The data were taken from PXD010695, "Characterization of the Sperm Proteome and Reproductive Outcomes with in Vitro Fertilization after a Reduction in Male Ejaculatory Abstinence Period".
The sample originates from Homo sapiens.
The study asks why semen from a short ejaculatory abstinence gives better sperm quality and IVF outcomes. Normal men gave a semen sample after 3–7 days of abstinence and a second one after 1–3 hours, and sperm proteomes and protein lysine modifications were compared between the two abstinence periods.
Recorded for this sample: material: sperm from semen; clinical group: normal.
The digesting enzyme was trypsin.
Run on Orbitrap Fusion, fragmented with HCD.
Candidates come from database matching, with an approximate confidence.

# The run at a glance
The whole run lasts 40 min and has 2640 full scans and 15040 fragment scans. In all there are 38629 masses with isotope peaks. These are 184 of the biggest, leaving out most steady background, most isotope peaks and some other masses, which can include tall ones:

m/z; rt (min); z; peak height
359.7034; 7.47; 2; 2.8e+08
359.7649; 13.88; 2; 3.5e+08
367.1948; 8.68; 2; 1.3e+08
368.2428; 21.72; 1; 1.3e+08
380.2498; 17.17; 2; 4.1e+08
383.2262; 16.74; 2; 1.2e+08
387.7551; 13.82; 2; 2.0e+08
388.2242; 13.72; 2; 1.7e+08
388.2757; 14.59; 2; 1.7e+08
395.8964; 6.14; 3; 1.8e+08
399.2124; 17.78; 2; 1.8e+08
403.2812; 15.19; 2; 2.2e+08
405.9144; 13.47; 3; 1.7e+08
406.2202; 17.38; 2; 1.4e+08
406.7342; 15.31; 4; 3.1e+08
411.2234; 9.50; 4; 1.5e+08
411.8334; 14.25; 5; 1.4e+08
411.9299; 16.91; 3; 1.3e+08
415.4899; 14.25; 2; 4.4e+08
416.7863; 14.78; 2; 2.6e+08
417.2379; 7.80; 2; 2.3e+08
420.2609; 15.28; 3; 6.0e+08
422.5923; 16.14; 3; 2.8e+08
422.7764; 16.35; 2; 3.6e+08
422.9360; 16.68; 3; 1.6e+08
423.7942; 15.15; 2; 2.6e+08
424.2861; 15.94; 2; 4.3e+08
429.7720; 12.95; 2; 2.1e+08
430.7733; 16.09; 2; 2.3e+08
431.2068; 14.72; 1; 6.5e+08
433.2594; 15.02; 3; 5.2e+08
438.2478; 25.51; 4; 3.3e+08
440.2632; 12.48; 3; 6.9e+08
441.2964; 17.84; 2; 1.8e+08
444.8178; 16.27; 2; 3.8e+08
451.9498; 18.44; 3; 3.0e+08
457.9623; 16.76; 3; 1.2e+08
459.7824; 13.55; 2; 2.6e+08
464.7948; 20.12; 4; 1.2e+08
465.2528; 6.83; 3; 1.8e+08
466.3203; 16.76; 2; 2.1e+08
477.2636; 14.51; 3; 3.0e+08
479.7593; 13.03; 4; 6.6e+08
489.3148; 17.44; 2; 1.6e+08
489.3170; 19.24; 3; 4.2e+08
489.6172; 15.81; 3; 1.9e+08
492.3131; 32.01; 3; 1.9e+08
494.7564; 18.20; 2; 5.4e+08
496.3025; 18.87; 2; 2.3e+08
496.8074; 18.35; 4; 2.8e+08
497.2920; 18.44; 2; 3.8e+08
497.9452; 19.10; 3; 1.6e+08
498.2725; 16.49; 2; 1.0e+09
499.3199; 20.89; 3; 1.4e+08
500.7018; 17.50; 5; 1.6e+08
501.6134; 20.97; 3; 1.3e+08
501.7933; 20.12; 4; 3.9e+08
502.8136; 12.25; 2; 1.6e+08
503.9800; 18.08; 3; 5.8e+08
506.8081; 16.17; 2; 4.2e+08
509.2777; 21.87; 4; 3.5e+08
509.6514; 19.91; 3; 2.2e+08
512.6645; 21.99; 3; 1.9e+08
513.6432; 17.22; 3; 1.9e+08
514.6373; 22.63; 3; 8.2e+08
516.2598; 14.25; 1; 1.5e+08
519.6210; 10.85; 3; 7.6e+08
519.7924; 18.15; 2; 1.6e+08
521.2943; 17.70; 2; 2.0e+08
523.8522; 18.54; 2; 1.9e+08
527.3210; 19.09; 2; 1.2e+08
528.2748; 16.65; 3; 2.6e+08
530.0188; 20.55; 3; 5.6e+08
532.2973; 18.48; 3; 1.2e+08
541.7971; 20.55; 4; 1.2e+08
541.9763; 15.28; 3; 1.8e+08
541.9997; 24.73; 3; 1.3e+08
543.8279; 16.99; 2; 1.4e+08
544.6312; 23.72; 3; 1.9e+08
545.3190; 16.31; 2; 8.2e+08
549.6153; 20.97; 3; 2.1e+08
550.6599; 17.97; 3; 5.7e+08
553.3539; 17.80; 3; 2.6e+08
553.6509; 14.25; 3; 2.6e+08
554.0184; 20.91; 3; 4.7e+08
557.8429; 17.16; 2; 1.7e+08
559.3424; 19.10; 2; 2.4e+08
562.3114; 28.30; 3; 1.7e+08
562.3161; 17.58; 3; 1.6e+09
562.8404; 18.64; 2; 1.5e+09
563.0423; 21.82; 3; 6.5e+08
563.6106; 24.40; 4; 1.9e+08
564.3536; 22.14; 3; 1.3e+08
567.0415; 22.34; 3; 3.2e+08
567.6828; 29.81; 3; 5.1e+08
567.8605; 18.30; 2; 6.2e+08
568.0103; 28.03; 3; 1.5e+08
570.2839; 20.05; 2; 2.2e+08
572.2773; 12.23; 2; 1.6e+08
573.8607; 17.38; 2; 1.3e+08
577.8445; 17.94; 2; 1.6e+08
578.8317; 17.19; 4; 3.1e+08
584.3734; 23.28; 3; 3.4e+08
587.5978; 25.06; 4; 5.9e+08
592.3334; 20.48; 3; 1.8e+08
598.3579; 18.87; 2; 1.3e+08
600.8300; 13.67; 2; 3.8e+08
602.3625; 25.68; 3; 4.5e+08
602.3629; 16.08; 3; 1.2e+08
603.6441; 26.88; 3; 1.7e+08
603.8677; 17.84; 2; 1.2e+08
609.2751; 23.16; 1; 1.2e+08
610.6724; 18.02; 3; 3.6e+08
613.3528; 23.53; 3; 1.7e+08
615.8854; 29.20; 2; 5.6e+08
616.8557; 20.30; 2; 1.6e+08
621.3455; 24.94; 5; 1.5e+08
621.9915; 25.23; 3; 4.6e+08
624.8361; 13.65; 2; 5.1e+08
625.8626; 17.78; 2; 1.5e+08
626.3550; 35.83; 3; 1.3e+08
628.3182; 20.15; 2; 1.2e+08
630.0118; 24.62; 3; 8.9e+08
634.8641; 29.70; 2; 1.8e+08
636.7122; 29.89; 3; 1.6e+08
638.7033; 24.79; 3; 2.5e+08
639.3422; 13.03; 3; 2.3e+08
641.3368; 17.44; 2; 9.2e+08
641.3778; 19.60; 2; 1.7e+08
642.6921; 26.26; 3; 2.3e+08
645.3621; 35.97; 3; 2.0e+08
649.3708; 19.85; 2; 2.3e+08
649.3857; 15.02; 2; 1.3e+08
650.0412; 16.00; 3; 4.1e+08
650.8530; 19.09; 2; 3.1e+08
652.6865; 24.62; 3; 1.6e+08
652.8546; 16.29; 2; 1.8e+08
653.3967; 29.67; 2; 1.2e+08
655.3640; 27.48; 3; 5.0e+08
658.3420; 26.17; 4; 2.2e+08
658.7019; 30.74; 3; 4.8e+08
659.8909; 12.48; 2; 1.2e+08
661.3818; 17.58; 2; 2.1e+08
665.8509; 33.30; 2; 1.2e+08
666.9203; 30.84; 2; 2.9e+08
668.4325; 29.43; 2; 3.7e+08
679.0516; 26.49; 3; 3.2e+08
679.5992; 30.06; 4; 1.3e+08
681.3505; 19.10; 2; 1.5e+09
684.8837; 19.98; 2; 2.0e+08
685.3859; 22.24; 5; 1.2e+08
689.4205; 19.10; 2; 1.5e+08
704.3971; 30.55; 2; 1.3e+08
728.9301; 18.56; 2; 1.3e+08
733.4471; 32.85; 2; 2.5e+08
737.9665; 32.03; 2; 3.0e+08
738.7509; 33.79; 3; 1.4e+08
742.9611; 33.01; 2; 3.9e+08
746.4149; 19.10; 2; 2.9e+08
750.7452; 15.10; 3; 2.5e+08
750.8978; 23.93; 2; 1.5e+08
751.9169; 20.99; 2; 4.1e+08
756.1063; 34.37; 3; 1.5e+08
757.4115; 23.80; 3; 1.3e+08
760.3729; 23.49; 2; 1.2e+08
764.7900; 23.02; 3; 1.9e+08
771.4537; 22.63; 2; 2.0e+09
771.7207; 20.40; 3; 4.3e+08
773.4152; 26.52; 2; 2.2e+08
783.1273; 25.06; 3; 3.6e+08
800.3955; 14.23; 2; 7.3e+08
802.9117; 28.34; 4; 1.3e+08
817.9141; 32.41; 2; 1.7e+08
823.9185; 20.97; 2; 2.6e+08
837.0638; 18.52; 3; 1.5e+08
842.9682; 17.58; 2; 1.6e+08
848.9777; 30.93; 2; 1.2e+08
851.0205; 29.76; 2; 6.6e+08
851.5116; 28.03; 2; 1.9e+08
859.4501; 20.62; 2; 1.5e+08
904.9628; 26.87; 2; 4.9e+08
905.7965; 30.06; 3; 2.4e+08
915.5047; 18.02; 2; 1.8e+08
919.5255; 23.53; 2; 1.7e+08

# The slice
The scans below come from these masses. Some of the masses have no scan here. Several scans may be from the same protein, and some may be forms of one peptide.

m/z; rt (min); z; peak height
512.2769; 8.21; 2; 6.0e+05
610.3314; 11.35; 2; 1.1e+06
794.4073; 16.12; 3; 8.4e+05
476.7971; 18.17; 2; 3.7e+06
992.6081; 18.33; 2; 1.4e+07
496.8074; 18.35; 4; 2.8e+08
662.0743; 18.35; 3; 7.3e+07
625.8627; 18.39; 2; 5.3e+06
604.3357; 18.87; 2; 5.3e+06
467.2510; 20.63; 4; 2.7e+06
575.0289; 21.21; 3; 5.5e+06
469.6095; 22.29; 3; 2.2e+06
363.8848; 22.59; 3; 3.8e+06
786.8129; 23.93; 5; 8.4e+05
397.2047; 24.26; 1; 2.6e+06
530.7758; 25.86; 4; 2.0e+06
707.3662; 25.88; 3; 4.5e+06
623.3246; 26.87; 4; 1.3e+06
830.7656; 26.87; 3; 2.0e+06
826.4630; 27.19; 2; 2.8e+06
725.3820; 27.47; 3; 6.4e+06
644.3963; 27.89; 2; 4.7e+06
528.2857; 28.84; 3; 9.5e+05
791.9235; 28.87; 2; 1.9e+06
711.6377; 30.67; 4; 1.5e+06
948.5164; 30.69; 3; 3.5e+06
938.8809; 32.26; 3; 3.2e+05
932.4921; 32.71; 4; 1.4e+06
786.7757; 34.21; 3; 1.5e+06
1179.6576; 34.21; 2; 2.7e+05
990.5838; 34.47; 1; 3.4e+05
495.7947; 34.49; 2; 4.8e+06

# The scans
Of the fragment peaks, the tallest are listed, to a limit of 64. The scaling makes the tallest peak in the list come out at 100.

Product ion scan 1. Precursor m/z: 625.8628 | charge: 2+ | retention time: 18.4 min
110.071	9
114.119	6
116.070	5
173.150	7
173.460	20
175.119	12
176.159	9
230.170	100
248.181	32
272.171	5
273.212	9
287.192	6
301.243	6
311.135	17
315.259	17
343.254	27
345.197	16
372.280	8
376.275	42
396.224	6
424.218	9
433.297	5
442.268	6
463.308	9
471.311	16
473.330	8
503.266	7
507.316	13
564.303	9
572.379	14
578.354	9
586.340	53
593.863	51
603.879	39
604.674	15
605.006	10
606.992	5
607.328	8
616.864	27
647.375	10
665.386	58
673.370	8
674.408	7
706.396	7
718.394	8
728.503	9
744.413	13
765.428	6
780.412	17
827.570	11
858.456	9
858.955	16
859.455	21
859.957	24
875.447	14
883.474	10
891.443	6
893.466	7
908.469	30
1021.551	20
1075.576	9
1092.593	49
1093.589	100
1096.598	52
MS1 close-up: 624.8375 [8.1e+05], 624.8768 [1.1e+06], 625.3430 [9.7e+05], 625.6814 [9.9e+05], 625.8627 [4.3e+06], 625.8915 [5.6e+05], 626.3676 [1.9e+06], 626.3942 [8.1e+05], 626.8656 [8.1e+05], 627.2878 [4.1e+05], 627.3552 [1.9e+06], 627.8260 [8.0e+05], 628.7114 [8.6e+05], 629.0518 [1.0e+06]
Suggested sequence: (tmt)-LQDSAMK(tmt), probability 99%
From: Cullin-5 (CUL5, Q93034)
Ion assignments:
230.17 → cleaved tag
315.26 → a1
343.25 → b1
376.28 → y1
471.31 → b2
507.32 → y2
578.35 → y3
586.34 → b3
616.86 → prec-H2O(2+)
647.38 → y4-H2O
665.39 → y4
673.37 → b4
744.41 → b5
780.41 → y5
875.45 → b6
891.44 → y6-NH3
908.47 → y6

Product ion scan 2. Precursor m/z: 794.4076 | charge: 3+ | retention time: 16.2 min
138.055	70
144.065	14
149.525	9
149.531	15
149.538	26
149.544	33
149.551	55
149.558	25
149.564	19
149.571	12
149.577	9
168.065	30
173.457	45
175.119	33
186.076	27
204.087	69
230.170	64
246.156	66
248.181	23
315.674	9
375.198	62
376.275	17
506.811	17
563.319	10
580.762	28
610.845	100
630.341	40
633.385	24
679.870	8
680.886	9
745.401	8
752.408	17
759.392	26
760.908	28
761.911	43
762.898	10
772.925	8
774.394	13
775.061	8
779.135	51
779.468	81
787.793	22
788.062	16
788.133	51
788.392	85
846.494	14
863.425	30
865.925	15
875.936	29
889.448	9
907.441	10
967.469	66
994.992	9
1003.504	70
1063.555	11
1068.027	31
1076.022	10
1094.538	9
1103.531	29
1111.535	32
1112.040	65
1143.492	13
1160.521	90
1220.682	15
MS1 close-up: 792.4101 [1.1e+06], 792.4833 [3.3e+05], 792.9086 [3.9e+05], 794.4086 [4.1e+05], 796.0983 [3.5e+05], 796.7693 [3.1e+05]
Suggested sequence: (tmt)-REDC(cam)SPADK(tmt)PYIDEAR as its M+1 isotope, probability 99%
From: Carboxymethylenebutenolidase homolog (CMBL, Q96DG6)
Ion assignments:
175.12 → y1
230.17 → cleaved tag
246.16 → y2
315.67 → b3(2+)
375.20 → y3
580.76 → b8(2+)
610.85 → y8(2+)
630.34 → b3
752.41 → y11(2+)
759.39 → b9(2+)
788.06 → prec-H2O(3+)
788.39 → prec-NH3(3+)
863.43 → y7
875.94 → y13(2+)
889.45 → b11(2+)
994.99 → b13-NH3(2+)
1003.50 → b13(2+)
1068.03 → b14(2+)
1094.54 → b15-H2O(2+)
1143.49 → b8-NH3
1160.52 → b8
1220.68 → y8

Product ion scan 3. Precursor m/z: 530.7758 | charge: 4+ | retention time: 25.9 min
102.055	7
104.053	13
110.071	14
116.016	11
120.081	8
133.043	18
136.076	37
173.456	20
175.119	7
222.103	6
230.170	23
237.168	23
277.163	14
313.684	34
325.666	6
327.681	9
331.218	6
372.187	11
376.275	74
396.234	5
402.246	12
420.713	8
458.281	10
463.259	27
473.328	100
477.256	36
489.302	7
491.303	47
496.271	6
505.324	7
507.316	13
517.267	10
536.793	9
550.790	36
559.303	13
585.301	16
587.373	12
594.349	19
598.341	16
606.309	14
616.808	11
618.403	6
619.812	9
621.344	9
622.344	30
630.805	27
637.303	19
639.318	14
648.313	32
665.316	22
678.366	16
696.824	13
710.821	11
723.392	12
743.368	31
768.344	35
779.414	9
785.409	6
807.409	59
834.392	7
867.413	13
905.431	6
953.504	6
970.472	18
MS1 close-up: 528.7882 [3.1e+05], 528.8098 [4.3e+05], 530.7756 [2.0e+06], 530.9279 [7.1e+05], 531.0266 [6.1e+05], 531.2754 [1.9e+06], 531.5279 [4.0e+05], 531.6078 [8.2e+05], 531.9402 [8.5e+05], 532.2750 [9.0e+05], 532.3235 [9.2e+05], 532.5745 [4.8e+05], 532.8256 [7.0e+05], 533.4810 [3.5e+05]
Suggested sequence: (tmt)-NFDHPIFC(cam)C(cam)LNPK(tmt), probability 99%
From: Cilia- and flagella-associated protein 65 (CFAP65, Q6ZU64)
Ion assignments:
110.07 → H immonium
120.08 → F immonium
133.04 → C(cam) immonium
230.17 → cleaved tag
237.17 → y2(2+)
372.19 → b4(2+)
376.28 → y1
420.71 → b5(2+)
473.33 → y2
477.26 → b6(2+)
550.79 → b7(2+)
587.37 → y3
606.31 → b3
630.81 → b8(2+)
710.82 → b9(2+)
743.37 → b4
953.50 → b6
Looks chimeric with: (tmt)-YDEMVESMK(tmt)/3 at m/z 530.60, with y2 507.32, y3 594.35, b3 637.30, y4 723.39, b4 768.34, b5 867.41

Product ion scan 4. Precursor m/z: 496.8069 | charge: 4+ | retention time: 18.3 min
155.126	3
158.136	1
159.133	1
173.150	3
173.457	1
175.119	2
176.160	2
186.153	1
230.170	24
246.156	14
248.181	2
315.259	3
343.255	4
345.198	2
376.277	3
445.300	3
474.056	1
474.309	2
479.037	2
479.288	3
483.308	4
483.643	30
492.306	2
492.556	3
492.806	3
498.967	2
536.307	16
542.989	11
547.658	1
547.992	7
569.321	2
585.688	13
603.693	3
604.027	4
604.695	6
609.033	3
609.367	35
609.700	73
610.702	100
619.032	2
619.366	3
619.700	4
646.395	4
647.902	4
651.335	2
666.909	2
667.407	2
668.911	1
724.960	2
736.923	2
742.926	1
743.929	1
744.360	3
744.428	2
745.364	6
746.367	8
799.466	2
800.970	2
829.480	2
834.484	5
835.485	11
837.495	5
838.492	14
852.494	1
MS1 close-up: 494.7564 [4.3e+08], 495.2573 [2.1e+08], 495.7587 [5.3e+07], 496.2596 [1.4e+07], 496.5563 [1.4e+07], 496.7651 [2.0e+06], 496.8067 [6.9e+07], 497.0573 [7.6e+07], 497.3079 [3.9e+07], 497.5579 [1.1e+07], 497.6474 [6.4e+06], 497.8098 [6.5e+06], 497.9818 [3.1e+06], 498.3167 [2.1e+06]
Suggested sequence: (tmt)-IFK(tmt)K(tmt)EDC(cam)K(tmt), probability 98%
From: Beta-microseminoprotein (MSMB, P08118)
Ion assignments:
230.17 → cleaved tag
315.26 → a1
343.26 → b1
376.28 → y1
445.30 → b5(3+)
483.64 → b6(3+)
492.31 → prec-H2O(4+)
492.56 → prec-NH3(4+)
492.81 → prec-NH3(4+) isotope
498.97 → y6(3+)
536.31 → y2
547.99 → y7(3+)
569.32 → y5(2+)
651.34 → y3
724.96 → b6(2+)

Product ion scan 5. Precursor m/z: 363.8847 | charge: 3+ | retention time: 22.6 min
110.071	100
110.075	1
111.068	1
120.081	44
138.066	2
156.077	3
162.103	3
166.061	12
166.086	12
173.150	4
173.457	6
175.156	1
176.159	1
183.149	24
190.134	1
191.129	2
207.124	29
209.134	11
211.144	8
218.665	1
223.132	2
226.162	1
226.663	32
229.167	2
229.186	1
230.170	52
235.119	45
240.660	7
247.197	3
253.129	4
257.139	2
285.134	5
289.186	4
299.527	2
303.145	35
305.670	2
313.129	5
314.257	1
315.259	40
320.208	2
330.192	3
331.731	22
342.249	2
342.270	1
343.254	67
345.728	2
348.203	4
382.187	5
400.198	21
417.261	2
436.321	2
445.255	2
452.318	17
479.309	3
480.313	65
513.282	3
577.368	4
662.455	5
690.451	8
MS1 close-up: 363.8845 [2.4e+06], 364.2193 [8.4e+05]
Suggested sequence: (tmt)-LHPLPHF, probability 99%
From: Cilia- and flagella-associated protein 107 (CFAP107, Q8N1D5)
Ion assignments:
110.07 → H immonium
120.08 → F immonium
166.09 → y1
183.15 → PL-CO internal
207.12 → HP-CO internal
211.14 → PL internal
230.17 → cleaved tag
235.12 → HP internal
240.66 → b2(2+)
285.13 → y2-H2O
289.19 → b3(2+)
303.15 → y2
305.67 → y5(2+)
315.26 → a1
343.25 → b1
345.73 → b4(2+)
348.20 → HPL internal
382.19 → y3-H2O
400.20 → y3
445.26 → HPLP internal
452.32 → a2
480.31 → b2
513.28 → y4
577.37 → b3
662.46 → a4
690.45 → b4

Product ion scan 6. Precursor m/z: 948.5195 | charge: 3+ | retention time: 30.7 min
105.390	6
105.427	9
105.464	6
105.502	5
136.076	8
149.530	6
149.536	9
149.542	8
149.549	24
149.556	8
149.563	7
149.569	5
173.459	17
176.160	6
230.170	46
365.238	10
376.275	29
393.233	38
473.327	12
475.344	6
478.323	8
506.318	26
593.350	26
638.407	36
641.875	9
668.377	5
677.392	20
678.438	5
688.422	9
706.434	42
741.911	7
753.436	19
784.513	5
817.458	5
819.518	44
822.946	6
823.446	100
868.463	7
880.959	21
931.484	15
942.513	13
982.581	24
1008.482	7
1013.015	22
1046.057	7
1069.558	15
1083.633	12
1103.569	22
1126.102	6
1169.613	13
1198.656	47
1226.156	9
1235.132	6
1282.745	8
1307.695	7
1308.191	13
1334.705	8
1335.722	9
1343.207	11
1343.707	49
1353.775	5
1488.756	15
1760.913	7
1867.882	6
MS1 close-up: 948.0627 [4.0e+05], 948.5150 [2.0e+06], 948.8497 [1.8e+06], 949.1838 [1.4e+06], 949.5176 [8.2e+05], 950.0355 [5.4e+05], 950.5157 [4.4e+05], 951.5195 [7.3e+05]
Suggested sequence: (tmt)-YISLIYTN(deam)YEAGK(tmt)DDYVK(tmt), probability 99%
From: Glutathione S-transferase P (GSTP1, P09211)
Ion assignments:
136.08 → Y immonium
230.17 → cleaved tag
365.24 → a1
376.28 → y1
393.23 → b1
475.34 → y2
478.32 → a2
506.32 → b2
593.35 → b3
638.41 → y3
641.88 → y7(2+)
677.39 → y8(2+)
678.44 → a4
688.42 → b4-H2O
706.43 → b4
741.91 → y9(2+)
753.44 → y4
819.52 → b5
823.45 → y10(2+)
868.46 → y5
880.96 → y11(2+)
931.48 → y12(2+)
942.51 → prec-H2O(3+)
982.58 → b6
1013.02 → y13(2+)
1046.06 → b14(2+)
1069.56 → y14(2+)
1083.63 → b7
1103.57 → b15(2+)
1126.10 → y15(2+)
1169.61 → y16(2+)
1198.66 → b8
1226.16 → y17(2+)
1282.75 → y7
1343.71 → b9-H2O
1353.78 → y8
1760.91 → y11

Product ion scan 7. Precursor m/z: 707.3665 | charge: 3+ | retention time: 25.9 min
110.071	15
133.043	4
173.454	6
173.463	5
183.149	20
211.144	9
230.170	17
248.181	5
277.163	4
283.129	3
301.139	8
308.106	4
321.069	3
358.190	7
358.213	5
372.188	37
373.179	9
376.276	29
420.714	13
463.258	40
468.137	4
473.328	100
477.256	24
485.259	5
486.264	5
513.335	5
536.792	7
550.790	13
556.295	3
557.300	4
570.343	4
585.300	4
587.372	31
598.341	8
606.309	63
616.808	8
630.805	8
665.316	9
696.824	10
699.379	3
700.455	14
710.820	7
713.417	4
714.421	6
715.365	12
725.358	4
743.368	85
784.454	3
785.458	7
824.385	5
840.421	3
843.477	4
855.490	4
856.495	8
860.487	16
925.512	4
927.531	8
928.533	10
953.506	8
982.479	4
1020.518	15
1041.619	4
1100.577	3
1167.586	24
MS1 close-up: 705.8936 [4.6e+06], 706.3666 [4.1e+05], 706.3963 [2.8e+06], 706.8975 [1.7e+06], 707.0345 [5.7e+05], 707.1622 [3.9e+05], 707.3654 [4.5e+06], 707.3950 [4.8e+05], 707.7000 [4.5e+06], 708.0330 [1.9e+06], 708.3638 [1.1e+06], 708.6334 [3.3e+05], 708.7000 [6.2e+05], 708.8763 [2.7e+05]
Same neutral mass as scan 3, at another charge and at about the same time. Shared peaks include that scan's b6, b6(2+), b7(2+), b8(2+), b9(2+), y1, y2 and y3.
Suggested sequence: (tmt)-NFDHPIFC(cam)C(cam)LNPK(tmt), probability 99%
From: Cilia- and flagella-associated protein 65 (CFAP65, Q6ZU64)
Ion assignments:
110.07 → H immonium
133.04 → C(cam) immonium
183.15 → PI-CO internal
211.14 → PI internal
230.17 → cleaved tag
308.11 → FC(cam) internal
321.07 → C(cam)C(cam) internal
358.21 → PIF internal
372.19 → b4(2+)
376.28 → y1
420.71 → b5(2+)
468.14 → FC(cam)C(cam) internal
473.33 → y2
477.26 → b6(2+)
550.79 → b7(2+)
570.34 → y3-NH3
587.37 → y3
606.31 → b3
630.81 → b8(2+)
700.46 → y4
710.82 → b9(2+)
725.36 → b4-H2O
743.37 → b4
824.39 → b11(2+)
840.42 → b5
860.49 → y5
925.51 → a6
953.51 → b6
1020.52 → y6
1100.58 → b7
1167.59 → y7

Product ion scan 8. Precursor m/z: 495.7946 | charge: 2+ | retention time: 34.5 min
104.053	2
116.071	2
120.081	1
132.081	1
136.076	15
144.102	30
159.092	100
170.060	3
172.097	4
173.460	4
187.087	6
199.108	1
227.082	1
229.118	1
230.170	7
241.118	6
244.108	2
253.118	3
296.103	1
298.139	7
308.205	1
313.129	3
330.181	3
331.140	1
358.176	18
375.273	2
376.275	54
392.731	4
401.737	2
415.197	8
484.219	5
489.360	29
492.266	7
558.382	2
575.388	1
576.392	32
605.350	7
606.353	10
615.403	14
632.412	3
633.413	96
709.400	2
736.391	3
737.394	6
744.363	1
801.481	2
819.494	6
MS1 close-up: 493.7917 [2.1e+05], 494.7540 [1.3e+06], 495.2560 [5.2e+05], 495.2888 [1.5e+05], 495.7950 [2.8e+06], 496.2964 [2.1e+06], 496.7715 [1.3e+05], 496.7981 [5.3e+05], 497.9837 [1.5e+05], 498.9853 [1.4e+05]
Suggested sequence: LPM(ox)GSIK(tmt), probability 90%
From: Ubiquitin domain-containing protein UBFD1 (UBFD1, O14562)
Ion assignments:
104.05 → M immonium
230.17 → cleaved tag
308.21 → y4-H2O(2+)
330.18 → a3
358.18 → b3
376.28 → y1
415.20 → b4
484.22 → b5-H2O
489.36 → y2
558.38 → y3-H2O
576.39 → y3
615.40 → y4-H2O
633.41 → y4

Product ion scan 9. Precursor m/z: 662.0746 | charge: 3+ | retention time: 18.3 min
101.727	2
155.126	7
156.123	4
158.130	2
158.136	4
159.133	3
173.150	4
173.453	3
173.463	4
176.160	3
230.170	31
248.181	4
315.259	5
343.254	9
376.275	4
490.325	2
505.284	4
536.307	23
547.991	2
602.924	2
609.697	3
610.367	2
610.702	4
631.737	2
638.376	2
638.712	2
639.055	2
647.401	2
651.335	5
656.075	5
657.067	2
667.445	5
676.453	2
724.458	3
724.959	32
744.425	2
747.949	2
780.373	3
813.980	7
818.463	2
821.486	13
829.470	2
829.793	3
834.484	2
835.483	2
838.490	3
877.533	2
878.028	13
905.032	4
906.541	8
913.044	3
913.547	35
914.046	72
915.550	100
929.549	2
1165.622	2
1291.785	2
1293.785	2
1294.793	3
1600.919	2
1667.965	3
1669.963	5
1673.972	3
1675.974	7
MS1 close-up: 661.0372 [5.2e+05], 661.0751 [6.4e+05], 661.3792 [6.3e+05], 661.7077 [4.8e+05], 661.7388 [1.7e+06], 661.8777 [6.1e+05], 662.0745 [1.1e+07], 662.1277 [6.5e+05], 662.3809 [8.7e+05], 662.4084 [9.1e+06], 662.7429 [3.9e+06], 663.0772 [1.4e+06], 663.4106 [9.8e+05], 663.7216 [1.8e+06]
Same neutral mass as scan 4, in a different charge state and at about the same time. Shared peaks include that scan's b1, b6(2+), y1, y2, y3 and y7(3+).
Suggested sequence: (tmt)-IFK(tmt)K(tmt)EDC(cam)K(tmt), probability 99%
From: Beta-microseminoprotein (MSMB, P08118)
Ion assignments:
230.17 → cleaved tag
315.26 → a1
343.25 → b1
376.28 → y1
490.33 → b2
536.31 → y2
547.99 → y7(3+)
602.92 → b4(2+)
651.34 → y3
656.08 → prec-H2O(3+)
667.45 → b5(2+)
724.96 → b6(2+)
747.95 → y6(2+)
780.37 → y4
821.49 → y7(2+)

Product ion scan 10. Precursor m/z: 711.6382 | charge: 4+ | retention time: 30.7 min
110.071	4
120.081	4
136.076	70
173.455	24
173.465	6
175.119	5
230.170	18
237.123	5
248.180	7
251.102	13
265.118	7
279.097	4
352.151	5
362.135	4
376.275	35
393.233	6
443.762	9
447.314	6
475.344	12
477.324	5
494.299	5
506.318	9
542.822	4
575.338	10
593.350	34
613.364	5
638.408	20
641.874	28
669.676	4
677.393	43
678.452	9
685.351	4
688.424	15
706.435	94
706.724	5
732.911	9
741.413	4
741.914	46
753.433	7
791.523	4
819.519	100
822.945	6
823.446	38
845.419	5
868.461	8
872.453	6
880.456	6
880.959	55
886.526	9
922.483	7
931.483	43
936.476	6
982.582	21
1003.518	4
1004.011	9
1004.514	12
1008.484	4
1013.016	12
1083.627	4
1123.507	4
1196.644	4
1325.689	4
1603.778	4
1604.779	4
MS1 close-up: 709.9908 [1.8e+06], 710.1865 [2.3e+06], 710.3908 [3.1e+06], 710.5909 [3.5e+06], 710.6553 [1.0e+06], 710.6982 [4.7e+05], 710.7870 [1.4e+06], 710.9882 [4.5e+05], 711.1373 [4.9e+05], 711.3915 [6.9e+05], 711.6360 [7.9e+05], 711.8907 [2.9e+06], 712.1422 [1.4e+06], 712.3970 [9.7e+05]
Same neutral mass as scan 6, in a different charge state and at about the same time. Shared peaks include that scan's y5, y7(2+), y8(2+), y9(2+), y10(2+), y11(2+), y12(2+) and y13(2+).
Suggested sequence: (tmt)-YISLIYTN(deam)YEAGK(tmt)DDYVK(tmt), probability 99%
From: Glutathione S-transferase P (GSTP1, P09211)
Ion assignments:
136.08 → Y immonium
230.17 → cleaved tag
237.12 → YT-CO internal
251.10 → N(deam)Y-CO internal
265.12 → YT internal
279.10 → N(deam)Y internal
376.28 → y1
393.23 → b1
475.34 → y2
506.32 → b2
575.34 → b3-H2O
593.35 → b3
613.36 → y6(2+)
638.41 → y3
641.87 → y7(2+)
677.39 → y8(2+)
688.42 → b4-H2O
706.44 → b4
732.91 → y9-H2O(2+)
741.91 → y9(2+)
753.43 → y4
791.52 → a5
819.52 → b5
823.45 → y10(2+)
868.46 → y5
872.45 → y11-NH3(2+)
880.96 → y11(2+)
922.48 → y12-H2O(2+)
931.48 → y12(2+)
982.58 → b6
1004.01 → y13-H2O(2+)
1004.51 → y13-H2O(2+) isotope
1013.02 → y13(2+)
1083.63 → b7

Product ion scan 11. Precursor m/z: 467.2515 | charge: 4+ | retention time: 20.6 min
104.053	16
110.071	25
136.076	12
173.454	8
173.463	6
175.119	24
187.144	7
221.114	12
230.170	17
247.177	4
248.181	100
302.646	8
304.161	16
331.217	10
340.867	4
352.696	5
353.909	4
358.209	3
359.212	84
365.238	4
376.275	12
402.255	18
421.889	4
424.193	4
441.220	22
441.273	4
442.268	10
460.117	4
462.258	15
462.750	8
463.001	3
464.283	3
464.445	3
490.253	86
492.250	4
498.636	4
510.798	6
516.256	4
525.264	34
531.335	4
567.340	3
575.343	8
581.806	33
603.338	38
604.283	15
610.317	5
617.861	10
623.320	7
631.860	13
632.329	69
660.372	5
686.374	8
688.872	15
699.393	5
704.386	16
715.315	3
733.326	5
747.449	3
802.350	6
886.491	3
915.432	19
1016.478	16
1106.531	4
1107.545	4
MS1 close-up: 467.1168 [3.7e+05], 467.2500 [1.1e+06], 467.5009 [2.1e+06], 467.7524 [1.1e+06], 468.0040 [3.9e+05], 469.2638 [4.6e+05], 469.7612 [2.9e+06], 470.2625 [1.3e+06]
Suggested sequence: unknown

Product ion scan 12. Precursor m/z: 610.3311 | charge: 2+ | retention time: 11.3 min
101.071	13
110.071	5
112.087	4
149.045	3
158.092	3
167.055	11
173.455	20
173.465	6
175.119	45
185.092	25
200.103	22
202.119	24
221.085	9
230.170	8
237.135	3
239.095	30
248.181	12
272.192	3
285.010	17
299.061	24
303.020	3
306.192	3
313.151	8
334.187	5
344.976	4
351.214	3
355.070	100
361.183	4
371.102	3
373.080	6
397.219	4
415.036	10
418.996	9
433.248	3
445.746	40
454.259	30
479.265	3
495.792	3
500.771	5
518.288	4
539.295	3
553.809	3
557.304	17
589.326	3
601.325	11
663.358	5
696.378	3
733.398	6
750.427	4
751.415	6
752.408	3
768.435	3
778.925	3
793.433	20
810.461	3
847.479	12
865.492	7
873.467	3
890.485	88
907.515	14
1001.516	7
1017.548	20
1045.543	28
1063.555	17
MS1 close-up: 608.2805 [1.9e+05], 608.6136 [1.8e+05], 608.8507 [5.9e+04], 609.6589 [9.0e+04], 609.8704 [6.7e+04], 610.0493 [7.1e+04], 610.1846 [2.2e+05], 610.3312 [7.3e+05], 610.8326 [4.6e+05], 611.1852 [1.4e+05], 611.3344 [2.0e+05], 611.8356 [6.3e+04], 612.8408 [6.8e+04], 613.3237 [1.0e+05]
Suggested sequence: (ac)-AAQPPRPVGER, probability 99%
From: Leucine-rich repeat-containing protein 34 (LRRC34, Q8IZ02)
Ion assignments:
101.07 → Q immonium
112.09 → R-NH3 immonium
158.09 → y1-NH3
175.12 → y1
185.09 → b2
200.10 → AQ internal
313.15 → b3
351.21 → PPR internal
361.18 → y3
397.22 → y7-NH3(2+)
445.75 → y8-NH3(2+)
454.26 → y8(2+)
518.29 → y9(2+)
539.30 → y5-H2O
553.81 → y10(2+)
557.30 → y5
601.33 → prec-H2O(2+)
663.36 → b6
696.38 → y6-NH3
793.43 → y7-NH3
810.46 → y7
890.49 → y8-NH3
907.52 → y8
1017.55 → a10
1045.54 → b10

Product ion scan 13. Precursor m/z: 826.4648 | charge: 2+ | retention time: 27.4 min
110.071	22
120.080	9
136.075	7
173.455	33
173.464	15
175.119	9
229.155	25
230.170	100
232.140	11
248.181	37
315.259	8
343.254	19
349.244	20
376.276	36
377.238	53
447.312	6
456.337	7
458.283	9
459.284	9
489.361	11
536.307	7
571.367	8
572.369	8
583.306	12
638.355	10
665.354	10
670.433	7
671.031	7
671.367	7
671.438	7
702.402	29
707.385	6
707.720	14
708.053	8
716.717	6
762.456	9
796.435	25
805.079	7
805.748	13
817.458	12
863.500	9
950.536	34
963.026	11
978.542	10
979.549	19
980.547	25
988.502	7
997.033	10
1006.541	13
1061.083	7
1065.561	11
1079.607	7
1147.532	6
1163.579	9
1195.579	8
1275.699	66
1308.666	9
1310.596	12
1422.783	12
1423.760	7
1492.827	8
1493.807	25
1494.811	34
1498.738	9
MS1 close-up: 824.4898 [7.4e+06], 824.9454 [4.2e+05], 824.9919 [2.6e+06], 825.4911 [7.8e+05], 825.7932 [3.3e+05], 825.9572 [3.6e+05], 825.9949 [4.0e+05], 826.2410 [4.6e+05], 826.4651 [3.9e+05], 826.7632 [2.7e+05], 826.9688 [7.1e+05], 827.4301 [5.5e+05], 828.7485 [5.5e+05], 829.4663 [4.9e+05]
Suggested sequence: (tmt)-FPLDSTGSELK(tmt), probability 90%
From: Ubiquitin domain-containing protein UBFD1 (UBFD1, O14562)
Ion assignments:
120.08 → F immonium
230.17 → cleaved tag
349.24 → a1
376.28 → y1
377.24 → b1
489.36 → y2
638.36 → y10(2+)
702.40 → b4
762.46 → y5
817.46 → prec-H2O(2+)
863.50 → y6
950.54 → y7
1065.56 → y8
1163.58 → b9
1275.70 → y10

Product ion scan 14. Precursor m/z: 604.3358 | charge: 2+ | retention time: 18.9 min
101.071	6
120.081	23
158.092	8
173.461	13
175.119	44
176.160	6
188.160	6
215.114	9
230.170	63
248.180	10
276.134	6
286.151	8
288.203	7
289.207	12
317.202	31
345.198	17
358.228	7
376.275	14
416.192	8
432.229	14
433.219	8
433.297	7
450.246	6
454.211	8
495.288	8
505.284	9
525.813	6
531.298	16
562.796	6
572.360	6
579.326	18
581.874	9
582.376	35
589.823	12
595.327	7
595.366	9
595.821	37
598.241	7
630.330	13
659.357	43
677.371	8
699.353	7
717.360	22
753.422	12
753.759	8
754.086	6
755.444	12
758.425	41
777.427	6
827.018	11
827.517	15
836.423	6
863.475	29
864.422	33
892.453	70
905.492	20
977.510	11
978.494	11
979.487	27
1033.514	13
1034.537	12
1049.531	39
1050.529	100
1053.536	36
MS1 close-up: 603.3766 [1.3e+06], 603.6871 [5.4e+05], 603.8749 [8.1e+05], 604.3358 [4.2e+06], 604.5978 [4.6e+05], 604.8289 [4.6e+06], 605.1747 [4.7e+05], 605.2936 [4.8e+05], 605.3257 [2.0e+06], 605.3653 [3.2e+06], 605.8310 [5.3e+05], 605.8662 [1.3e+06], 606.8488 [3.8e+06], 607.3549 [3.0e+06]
Suggested sequence: (tmt)-DSVQVFQR, probability 99%
From: L-fucose kinase (FCSK, Q8N0W3)
Ion assignments:
101.07 → Q immonium
120.08 → F immonium
158.09 → y1-NH3
175.12 → y1
230.17 → cleaved tag
286.15 → y2-NH3
317.20 → a1
345.20 → b1
432.23 → b2
433.22 → y3-NH3
450.25 → y3
531.30 → b3
595.33 → prec-H2O(2+)
595.82 → prec-NH3(2+)
659.36 → b4
677.37 → y5
758.43 → b5
863.48 → y7
905.49 → b6

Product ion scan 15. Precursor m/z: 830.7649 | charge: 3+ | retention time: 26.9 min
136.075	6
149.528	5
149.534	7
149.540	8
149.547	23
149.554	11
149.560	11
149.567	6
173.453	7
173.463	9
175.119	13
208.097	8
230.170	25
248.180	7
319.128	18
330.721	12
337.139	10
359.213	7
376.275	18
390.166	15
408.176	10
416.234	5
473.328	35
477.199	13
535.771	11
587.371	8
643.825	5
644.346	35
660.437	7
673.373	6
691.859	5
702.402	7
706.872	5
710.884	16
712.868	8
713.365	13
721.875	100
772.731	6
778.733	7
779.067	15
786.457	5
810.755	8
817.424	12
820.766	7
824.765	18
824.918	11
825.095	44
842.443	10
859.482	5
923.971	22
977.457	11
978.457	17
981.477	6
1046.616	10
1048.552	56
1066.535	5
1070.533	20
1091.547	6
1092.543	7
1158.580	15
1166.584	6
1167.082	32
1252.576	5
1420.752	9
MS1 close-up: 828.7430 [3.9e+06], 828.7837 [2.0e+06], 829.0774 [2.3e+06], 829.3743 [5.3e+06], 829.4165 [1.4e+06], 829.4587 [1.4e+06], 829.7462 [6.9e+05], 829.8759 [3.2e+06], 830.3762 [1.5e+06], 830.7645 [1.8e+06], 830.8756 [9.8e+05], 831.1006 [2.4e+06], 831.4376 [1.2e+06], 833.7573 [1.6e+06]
Suggested sequence: (tmt)-EGIDPTPYYWYTDQRK(tmt), probability 90%
From: Asparagine--tRNA ligase, cytoplasmic (NARS1, O43776)
Ion assignments:
136.08 → Y immonium
230.17 → cleaved tag
330.72 → y3(2+)
359.21 → b1
376.28 → y1
416.23 → b2
644.35 → b4
660.44 → y3
824.77 → prec-H2O(3+)
824.92 → y10(2+)
825.10 → prec-NH3(3+)
842.44 → b6
859.48 → y5-NH3
923.97 → y12(2+)
981.48 → y13(2+)
1066.54 → y15(2+)

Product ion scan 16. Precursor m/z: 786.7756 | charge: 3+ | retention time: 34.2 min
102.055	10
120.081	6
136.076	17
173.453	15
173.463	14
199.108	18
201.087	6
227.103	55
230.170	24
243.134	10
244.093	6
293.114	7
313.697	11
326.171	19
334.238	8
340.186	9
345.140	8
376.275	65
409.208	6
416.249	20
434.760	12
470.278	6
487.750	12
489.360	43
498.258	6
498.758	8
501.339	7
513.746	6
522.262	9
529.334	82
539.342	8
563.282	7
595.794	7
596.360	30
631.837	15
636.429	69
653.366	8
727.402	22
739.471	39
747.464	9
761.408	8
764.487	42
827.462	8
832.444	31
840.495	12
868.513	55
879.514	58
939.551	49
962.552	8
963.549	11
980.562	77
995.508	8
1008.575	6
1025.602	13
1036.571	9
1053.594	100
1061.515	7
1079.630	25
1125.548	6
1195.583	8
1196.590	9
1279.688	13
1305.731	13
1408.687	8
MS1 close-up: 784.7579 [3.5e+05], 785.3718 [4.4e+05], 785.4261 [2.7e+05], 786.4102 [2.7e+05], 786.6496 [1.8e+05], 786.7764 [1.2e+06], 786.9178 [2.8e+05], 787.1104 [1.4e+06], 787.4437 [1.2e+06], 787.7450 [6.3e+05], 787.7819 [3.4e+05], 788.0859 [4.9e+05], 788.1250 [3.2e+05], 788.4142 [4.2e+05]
Suggested sequence: (tmt)-WLPLEANPEVTN(deam)QFLK(tmt), probability 99%
From: Ubiquitin carboxyl-terminal hydrolase isozyme L3 (UCHL3, P15374)
Ion assignments:
102.06 → E immonium
120.08 → F immonium
199.11 → PE-CO internal
201.09 → EA internal
227.10 → PE internal
230.17 → cleaved tag
243.13 → LE internal
244.09 → N(deam)Q internal
326.17 → PEV internal
340.19 → PLE internal
345.14 → TN(deam)Q internal
376.28 → y1
416.25 → b1
489.36 → y2
501.34 → a2
529.33 → b2
636.43 → y3
653.37 → y9(2+)
739.47 → b4
747.46 → y4-NH3
764.49 → y4
868.51 → b5
879.51 → y5
939.55 → b6
962.55 → y6-H2O
980.56 → y6
1025.60 → a7
1036.57 → b7-NH3
1053.59 → b7
1079.63 → y7
1279.69 → b9
1305.73 → y9

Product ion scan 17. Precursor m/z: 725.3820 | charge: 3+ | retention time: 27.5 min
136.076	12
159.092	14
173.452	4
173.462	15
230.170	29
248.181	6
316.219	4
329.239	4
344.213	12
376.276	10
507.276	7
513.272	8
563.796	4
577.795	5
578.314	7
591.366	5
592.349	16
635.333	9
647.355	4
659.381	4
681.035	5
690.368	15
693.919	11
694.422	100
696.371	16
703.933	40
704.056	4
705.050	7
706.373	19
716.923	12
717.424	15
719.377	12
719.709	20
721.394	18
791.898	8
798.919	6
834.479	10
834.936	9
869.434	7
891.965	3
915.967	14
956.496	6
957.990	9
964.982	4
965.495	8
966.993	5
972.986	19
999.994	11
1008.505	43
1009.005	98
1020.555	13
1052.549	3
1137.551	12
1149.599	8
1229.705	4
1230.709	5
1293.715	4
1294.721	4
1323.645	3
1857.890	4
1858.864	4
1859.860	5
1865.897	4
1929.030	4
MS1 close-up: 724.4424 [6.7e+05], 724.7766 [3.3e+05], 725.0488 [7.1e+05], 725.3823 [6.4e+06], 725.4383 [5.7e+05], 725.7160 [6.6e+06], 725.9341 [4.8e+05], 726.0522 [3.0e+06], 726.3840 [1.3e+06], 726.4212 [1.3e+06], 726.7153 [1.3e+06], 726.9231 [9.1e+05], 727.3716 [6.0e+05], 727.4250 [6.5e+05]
Suggested sequence: (tmt)-NYAGAYREWLEK(tmt)ES, probability 99%
From: Thiosulfate:glutathione sulfurtransferase (TSTD1, Q8NFU3)
Ion assignments:
136.08 → Y immonium
159.09 → W immonium
230.17 → cleaved tag
316.22 → a1
344.21 → b1
507.28 → b2
513.27 → b7(2+)
577.80 → b8(2+)
578.31 → b3
592.35 → y3
635.33 → b4
706.37 → b5
719.38 → prec-H2O(3+)
719.71 → prec-NH3(3+)
721.39 → y4
791.90 → b11(2+)
798.92 → y11(2+)
834.48 → y5
869.43 → b6
915.97 → y13(2+)
1008.51 → b7-NH3
1020.56 → y6
1137.55 → b8-NH3
1149.60 → y7
1323.65 → b9-NH3

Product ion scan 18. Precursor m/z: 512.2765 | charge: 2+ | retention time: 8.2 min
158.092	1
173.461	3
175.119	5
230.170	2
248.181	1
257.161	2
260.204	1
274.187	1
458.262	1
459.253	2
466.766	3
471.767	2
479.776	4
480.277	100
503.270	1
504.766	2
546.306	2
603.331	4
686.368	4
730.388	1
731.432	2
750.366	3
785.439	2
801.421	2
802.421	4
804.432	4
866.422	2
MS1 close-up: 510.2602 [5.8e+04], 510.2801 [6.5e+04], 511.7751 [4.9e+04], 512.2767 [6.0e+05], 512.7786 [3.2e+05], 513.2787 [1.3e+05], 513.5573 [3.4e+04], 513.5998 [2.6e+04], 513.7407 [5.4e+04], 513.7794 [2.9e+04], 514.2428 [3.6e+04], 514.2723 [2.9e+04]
Suggested sequence: (tmt)-GTSAGM(ox)VR, probability 90%
From: Protein FAM118B (FAM118B, Q9BPY3)
Ion assignments:
158.09 → y1-NH3
175.12 → y1
230.17 → cleaved tag
257.16 → y2-NH3
274.19 → y2
480.28 → prec-CH4SO(2+)
503.27 → prec-H2O(2+)
546.31 → b4
603.33 → b5
686.37 → b6-CH4SO
750.37 → b6
785.44 → b7-CH4SO

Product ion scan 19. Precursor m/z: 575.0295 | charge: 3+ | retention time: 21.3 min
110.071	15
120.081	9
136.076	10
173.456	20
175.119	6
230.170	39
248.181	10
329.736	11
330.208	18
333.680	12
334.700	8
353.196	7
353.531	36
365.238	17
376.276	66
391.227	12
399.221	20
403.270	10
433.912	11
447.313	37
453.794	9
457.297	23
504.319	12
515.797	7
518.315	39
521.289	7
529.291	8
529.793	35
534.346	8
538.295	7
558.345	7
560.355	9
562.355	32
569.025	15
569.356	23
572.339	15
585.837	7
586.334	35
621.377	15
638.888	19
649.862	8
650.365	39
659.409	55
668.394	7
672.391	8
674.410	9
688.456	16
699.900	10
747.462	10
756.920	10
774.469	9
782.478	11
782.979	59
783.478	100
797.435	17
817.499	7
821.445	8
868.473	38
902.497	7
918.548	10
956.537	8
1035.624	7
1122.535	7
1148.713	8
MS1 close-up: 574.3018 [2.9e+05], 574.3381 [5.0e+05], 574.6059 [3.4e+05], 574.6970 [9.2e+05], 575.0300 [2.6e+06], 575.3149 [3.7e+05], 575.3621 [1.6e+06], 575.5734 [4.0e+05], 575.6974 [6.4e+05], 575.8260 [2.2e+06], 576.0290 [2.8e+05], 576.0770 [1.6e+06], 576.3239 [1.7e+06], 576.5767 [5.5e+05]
Suggested sequence: (tmt)-K(tmt)AFTELQAK(tmt), probability 99%
From: Prefoldin subunit 1 (PFDN1, O60925)
Ion assignments:
120.08 → F immonium
230.17 → cleaved tag
329.74 → b2(2+)
376.28 → y1
403.27 → b3(2+)
447.31 → y2
453.79 → b4(2+)
518.32 → b5(2+)
558.35 → y3-NH3
569.03 → prec-H2O(3+)
569.36 → prec-NH3(3+)
638.89 → b7(2+)
674.41 → b8(2+)
688.46 → y4
817.50 → y5
918.55 → y6
1035.62 → b5
1148.71 → b6

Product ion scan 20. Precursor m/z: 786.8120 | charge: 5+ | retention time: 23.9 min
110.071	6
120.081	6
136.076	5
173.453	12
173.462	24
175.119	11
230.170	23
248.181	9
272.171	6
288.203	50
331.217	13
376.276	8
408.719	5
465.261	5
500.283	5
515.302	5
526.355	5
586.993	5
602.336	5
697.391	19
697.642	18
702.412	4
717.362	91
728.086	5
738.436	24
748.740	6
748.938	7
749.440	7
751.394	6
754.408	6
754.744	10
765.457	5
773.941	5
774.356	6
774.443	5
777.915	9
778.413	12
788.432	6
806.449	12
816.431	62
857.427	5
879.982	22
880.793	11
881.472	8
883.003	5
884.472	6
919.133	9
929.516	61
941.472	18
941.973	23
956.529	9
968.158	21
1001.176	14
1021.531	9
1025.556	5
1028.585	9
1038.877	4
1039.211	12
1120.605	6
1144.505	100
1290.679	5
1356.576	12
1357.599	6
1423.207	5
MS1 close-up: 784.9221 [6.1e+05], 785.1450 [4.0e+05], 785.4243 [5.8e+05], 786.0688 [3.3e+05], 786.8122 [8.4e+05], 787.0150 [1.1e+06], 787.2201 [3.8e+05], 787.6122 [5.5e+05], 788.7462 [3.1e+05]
Suggested sequence: (tmt)-TPSSDVLVFDYTK(tmt)HPAK(tmt)PDPSGEC(cam)NPDLR, probability 99%
From: Histone-binding protein RBBP7 (RBBP7, Q16576)
Ion assignments:
110.07 → H immonium
120.08 → F immonium
136.08 → Y immonium
175.12 → y1
230.17 → cleaved tag
288.20 → y2
331.22 → b1
500.28 → y4
515.30 → b3
526.36 → PAK(tmt) internal
602.34 → b4
717.36 → b5
738.44 → PAK(tmt)PD internal
774.36 → y6
788.43 → a6
816.43 → b6
857.43 → y13(2+)
880.79 → y19(3+)
919.13 → y20(3+)
929.52 → b7
941.47 → y15(2+)
941.97 → y15(2+) isotope
956.53 → b13(2+)
968.16 → y21(3+)
1001.18 → y22(3+)
1028.59 → b8
1038.88 → y23(3+)
1039.21 → y23(3+) isotope
1144.51 → y10
1290.68 → b10
1356.58 → y12

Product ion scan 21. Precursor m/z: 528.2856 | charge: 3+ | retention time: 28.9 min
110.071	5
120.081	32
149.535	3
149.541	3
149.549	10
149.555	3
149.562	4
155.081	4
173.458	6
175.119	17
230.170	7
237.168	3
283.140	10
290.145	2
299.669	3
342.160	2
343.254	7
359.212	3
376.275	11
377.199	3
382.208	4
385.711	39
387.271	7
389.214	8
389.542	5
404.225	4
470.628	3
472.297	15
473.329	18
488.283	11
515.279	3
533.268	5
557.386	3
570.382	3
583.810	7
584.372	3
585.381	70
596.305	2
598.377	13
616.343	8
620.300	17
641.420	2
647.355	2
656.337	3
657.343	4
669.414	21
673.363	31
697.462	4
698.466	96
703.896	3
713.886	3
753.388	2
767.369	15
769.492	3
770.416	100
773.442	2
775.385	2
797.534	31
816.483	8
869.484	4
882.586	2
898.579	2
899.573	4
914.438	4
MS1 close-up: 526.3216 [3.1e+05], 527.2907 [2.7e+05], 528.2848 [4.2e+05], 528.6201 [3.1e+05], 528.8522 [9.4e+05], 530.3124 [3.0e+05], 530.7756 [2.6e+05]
Suggested sequence: (tmt)-LPSAAFFSETQR, probability 99%
From: eIF-2-alpha kinase GCN2 (EIF2AK4, Q9P2K8)
Ion assignments:
120.08 → F immonium
175.12 → y1
230.17 → cleaved tag
343.25 → b1
404.23 → y3
533.27 → y4
570.38 → a4
598.38 → b4
620.30 → y5
641.42 → a5
669.41 → b5
767.37 → y6
816.48 → b6
914.44 → y7

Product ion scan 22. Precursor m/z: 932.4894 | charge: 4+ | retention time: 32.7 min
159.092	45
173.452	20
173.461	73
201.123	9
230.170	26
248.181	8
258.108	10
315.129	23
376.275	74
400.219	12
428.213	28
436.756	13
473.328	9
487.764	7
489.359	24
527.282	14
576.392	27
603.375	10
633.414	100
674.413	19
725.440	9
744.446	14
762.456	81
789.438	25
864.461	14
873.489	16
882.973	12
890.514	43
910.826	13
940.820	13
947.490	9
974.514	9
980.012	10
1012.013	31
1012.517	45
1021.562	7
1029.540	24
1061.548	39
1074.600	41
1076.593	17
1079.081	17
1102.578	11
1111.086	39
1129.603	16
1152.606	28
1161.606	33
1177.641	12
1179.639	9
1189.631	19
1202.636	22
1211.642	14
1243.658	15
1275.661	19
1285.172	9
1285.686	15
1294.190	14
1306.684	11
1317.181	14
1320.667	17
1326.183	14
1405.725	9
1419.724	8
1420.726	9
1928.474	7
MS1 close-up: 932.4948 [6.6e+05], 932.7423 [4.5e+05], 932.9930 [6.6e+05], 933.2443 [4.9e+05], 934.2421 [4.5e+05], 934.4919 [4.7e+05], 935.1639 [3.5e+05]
Suggested sequence: (tmt)-M(ox)LLADQGQSW(diox)K(tmt)EEVVTVETWQEGSLK(tmt), probability 85%
From: Glutathione S-transferase P (GSTP1, P09211)
Ion assignments:
159.09 → W immonium
201.12 → VT internal
230.17 → cleaved tag
258.11 → QE internal
315.13 → ADQ internal
376.28 → y1
428.21 → LADQ internal
436.76 → y6-H2O(2+)
489.36 → y2
576.39 → y3
603.38 → b3
633.41 → y4
674.41 → b4
725.44 → b5-CH4SO
744.45 → y5-H2O
762.46 → y5
789.44 → b5
873.49 → y6-NH3
882.97 → b11(2+)
890.51 → y6
947.49 → b12(2+)
974.51 → b7
1012.01 → b13(2+)
1012.52 → b13(2+) isotope
1061.55 → b14(2+)
1076.59 → y7
1102.58 → b8
1111.09 → b15(2+)
1152.61 → b16-H2O(2+)
1161.61 → b16(2+)
1177.64 → y8
1202.64 → b17-NH3(2+)
1275.66 → b18(2+)
1306.68 → y9
1317.18 → b19-H2O(2+)
1326.18 → b19(2+)

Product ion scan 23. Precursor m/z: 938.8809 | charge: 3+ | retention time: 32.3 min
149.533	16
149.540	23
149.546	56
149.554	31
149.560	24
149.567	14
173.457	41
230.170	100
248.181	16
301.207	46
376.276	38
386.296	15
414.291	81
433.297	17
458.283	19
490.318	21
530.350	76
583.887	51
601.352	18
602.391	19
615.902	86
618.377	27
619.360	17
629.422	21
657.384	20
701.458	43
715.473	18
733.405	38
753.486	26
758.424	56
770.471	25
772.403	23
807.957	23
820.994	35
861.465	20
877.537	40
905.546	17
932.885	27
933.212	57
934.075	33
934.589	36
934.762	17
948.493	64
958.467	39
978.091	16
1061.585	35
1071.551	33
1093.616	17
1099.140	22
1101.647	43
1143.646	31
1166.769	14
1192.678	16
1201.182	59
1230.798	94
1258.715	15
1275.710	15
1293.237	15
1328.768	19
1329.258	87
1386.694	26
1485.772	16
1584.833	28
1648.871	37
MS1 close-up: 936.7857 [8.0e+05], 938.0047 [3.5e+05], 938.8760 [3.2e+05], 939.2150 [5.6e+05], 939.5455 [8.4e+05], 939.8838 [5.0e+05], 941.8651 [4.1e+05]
Suggested sequence: (tmt)-ALPGQLK(tmt)PFETLLSQN(deam)QGGK(tmt), probability 98%
From: Glutathione S-transferase P (GSTP1, P09211)
Ion assignments:
230.17 → cleaved tag
301.21 → b1
376.28 → y1
386.30 → a2
414.29 → b2
433.30 → y2
490.32 → y3
583.89 → b7(2+)
601.35 → y4-NH3
602.39 → K(tmt)PF internal
618.38 → y4
715.47 → LK(tmt)PF internal
733.41 → y5
753.49 → PGQLK(tmt) internal
770.47 → b10(2+)
820.99 → b11(2+)
861.47 → y6
877.54 → b12(2+)
932.89 → prec-H2O(3+)
933.21 → prec-NH3(3+)
934.08 → b13(2+)
948.49 → y7
1061.59 → y8
1099.14 → b16(2+)
1143.65 → y17-H2O(2+)
1166.77 → b7
1192.68 → y18-NH3(2+)
1201.18 → y18(2+)
1275.71 → y10
1648.87 → y13

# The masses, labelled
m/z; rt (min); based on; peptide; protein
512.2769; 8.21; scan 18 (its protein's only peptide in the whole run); (tmt)-GTSAGM(ox)VR; FAM118B (rests on one peptide)
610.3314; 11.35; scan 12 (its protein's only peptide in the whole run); (ac)-AAQPPRPVGER; LRRC34 (rests on one peptide)
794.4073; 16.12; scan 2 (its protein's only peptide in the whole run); (tmt)-REDC(cam)SPADK(tmt)PYIDEAR as its M+1 isotope; CMBL (rests on one peptide)
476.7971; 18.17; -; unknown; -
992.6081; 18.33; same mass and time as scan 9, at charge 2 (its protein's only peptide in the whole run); (tmt)-IFK(tmt)K(tmt)EDC(cam)K(tmt); MSMB (rests on one peptide)
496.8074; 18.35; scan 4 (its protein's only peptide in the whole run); (tmt)-IFK(tmt)K(tmt)EDC(cam)K(tmt); MSMB (rests on one peptide)
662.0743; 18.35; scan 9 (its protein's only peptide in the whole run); (tmt)-IFK(tmt)K(tmt)EDC(cam)K(tmt); MSMB (rests on one peptide)
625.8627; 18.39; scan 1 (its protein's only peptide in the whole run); (tmt)-LQDSAMK(tmt); CUL5 (rests on one peptide)
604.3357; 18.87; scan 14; (tmt)-DSVQVFQR; FCSK
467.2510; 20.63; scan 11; unknown; -
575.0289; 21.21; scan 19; (tmt)-K(tmt)AFTELQAK(tmt); PFDN1
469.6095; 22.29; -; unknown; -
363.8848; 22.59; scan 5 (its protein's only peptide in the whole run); (tmt)-LHPLPHF; CFAP107 (rests on one peptide)
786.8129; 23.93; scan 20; (tmt)-TPSSDVLVFDYTK(tmt)HPAK(tmt)PDPSGEC(cam)NPDLR; RBBP7
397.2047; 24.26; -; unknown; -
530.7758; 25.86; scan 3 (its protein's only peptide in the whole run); (tmt)-NFDHPIFC(cam)C(cam)LNPK(tmt); CFAP65 (rests on one peptide)
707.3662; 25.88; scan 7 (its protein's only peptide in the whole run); (tmt)-NFDHPIFC(cam)C(cam)LNPK(tmt); CFAP65 (rests on one peptide)
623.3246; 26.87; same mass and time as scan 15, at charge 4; (tmt)-EGIDPTPYYWYTDQRK(tmt); NARS1
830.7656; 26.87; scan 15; (tmt)-EGIDPTPYYWYTDQRK(tmt); NARS1
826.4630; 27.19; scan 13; (tmt)-FPLDSTGSELK(tmt); UBFD1
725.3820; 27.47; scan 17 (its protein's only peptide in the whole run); (tmt)-NYAGAYREWLEK(tmt)ES; TSTD1 (rests on one peptide)
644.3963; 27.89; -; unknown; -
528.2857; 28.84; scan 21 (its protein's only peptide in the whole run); (tmt)-LPSAAFFSETQR; EIF2AK4 (rests on one peptide)
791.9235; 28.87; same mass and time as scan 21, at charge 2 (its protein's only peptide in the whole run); (tmt)-LPSAAFFSETQR; EIF2AK4 (rests on one peptide)
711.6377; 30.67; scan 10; (tmt)-YISLIYTN(deam)YEAGK(tmt)DDYVK(tmt); GSTP1
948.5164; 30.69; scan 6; (tmt)-YISLIYTN(deam)YEAGK(tmt)DDYVK(tmt); GSTP1
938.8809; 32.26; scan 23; (tmt)-ALPGQLK(tmt)PFETLLSQN(deam)QGGK(tmt); GSTP1
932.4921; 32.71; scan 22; (tmt)-M(ox)LLADQGQSW(diox)K(tmt)EEVVTVETWQEGSLK(tmt); GSTP1
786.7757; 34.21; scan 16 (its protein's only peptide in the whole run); (tmt)-WLPLEANPEVTN(deam)QFLK(tmt); UCHL3 (rests on one peptide)
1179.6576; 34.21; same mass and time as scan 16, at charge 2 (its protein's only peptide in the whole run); (tmt)-WLPLEANPEVTN(deam)QFLK(tmt); UCHL3 (rests on one peptide)
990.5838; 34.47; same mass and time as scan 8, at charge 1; LPM(ox)GSIK(tmt); UBFD1
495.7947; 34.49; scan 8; LPM(ox)GSIK(tmt); UBFD1

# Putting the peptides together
- Scans 6, 10, 22 and 23: 3 peptides of Glutathione S-transferase P (GSTP1, P09211). These scans cover residues 20-45 and 104-141 of its 210 residues.
- Scans 8 and 13: 2 peptides of Ubiquitin domain-containing protein UBFD1 (UBFD1, O14562). These scans cover residues 101-111 and 251-257 of its 309 residues.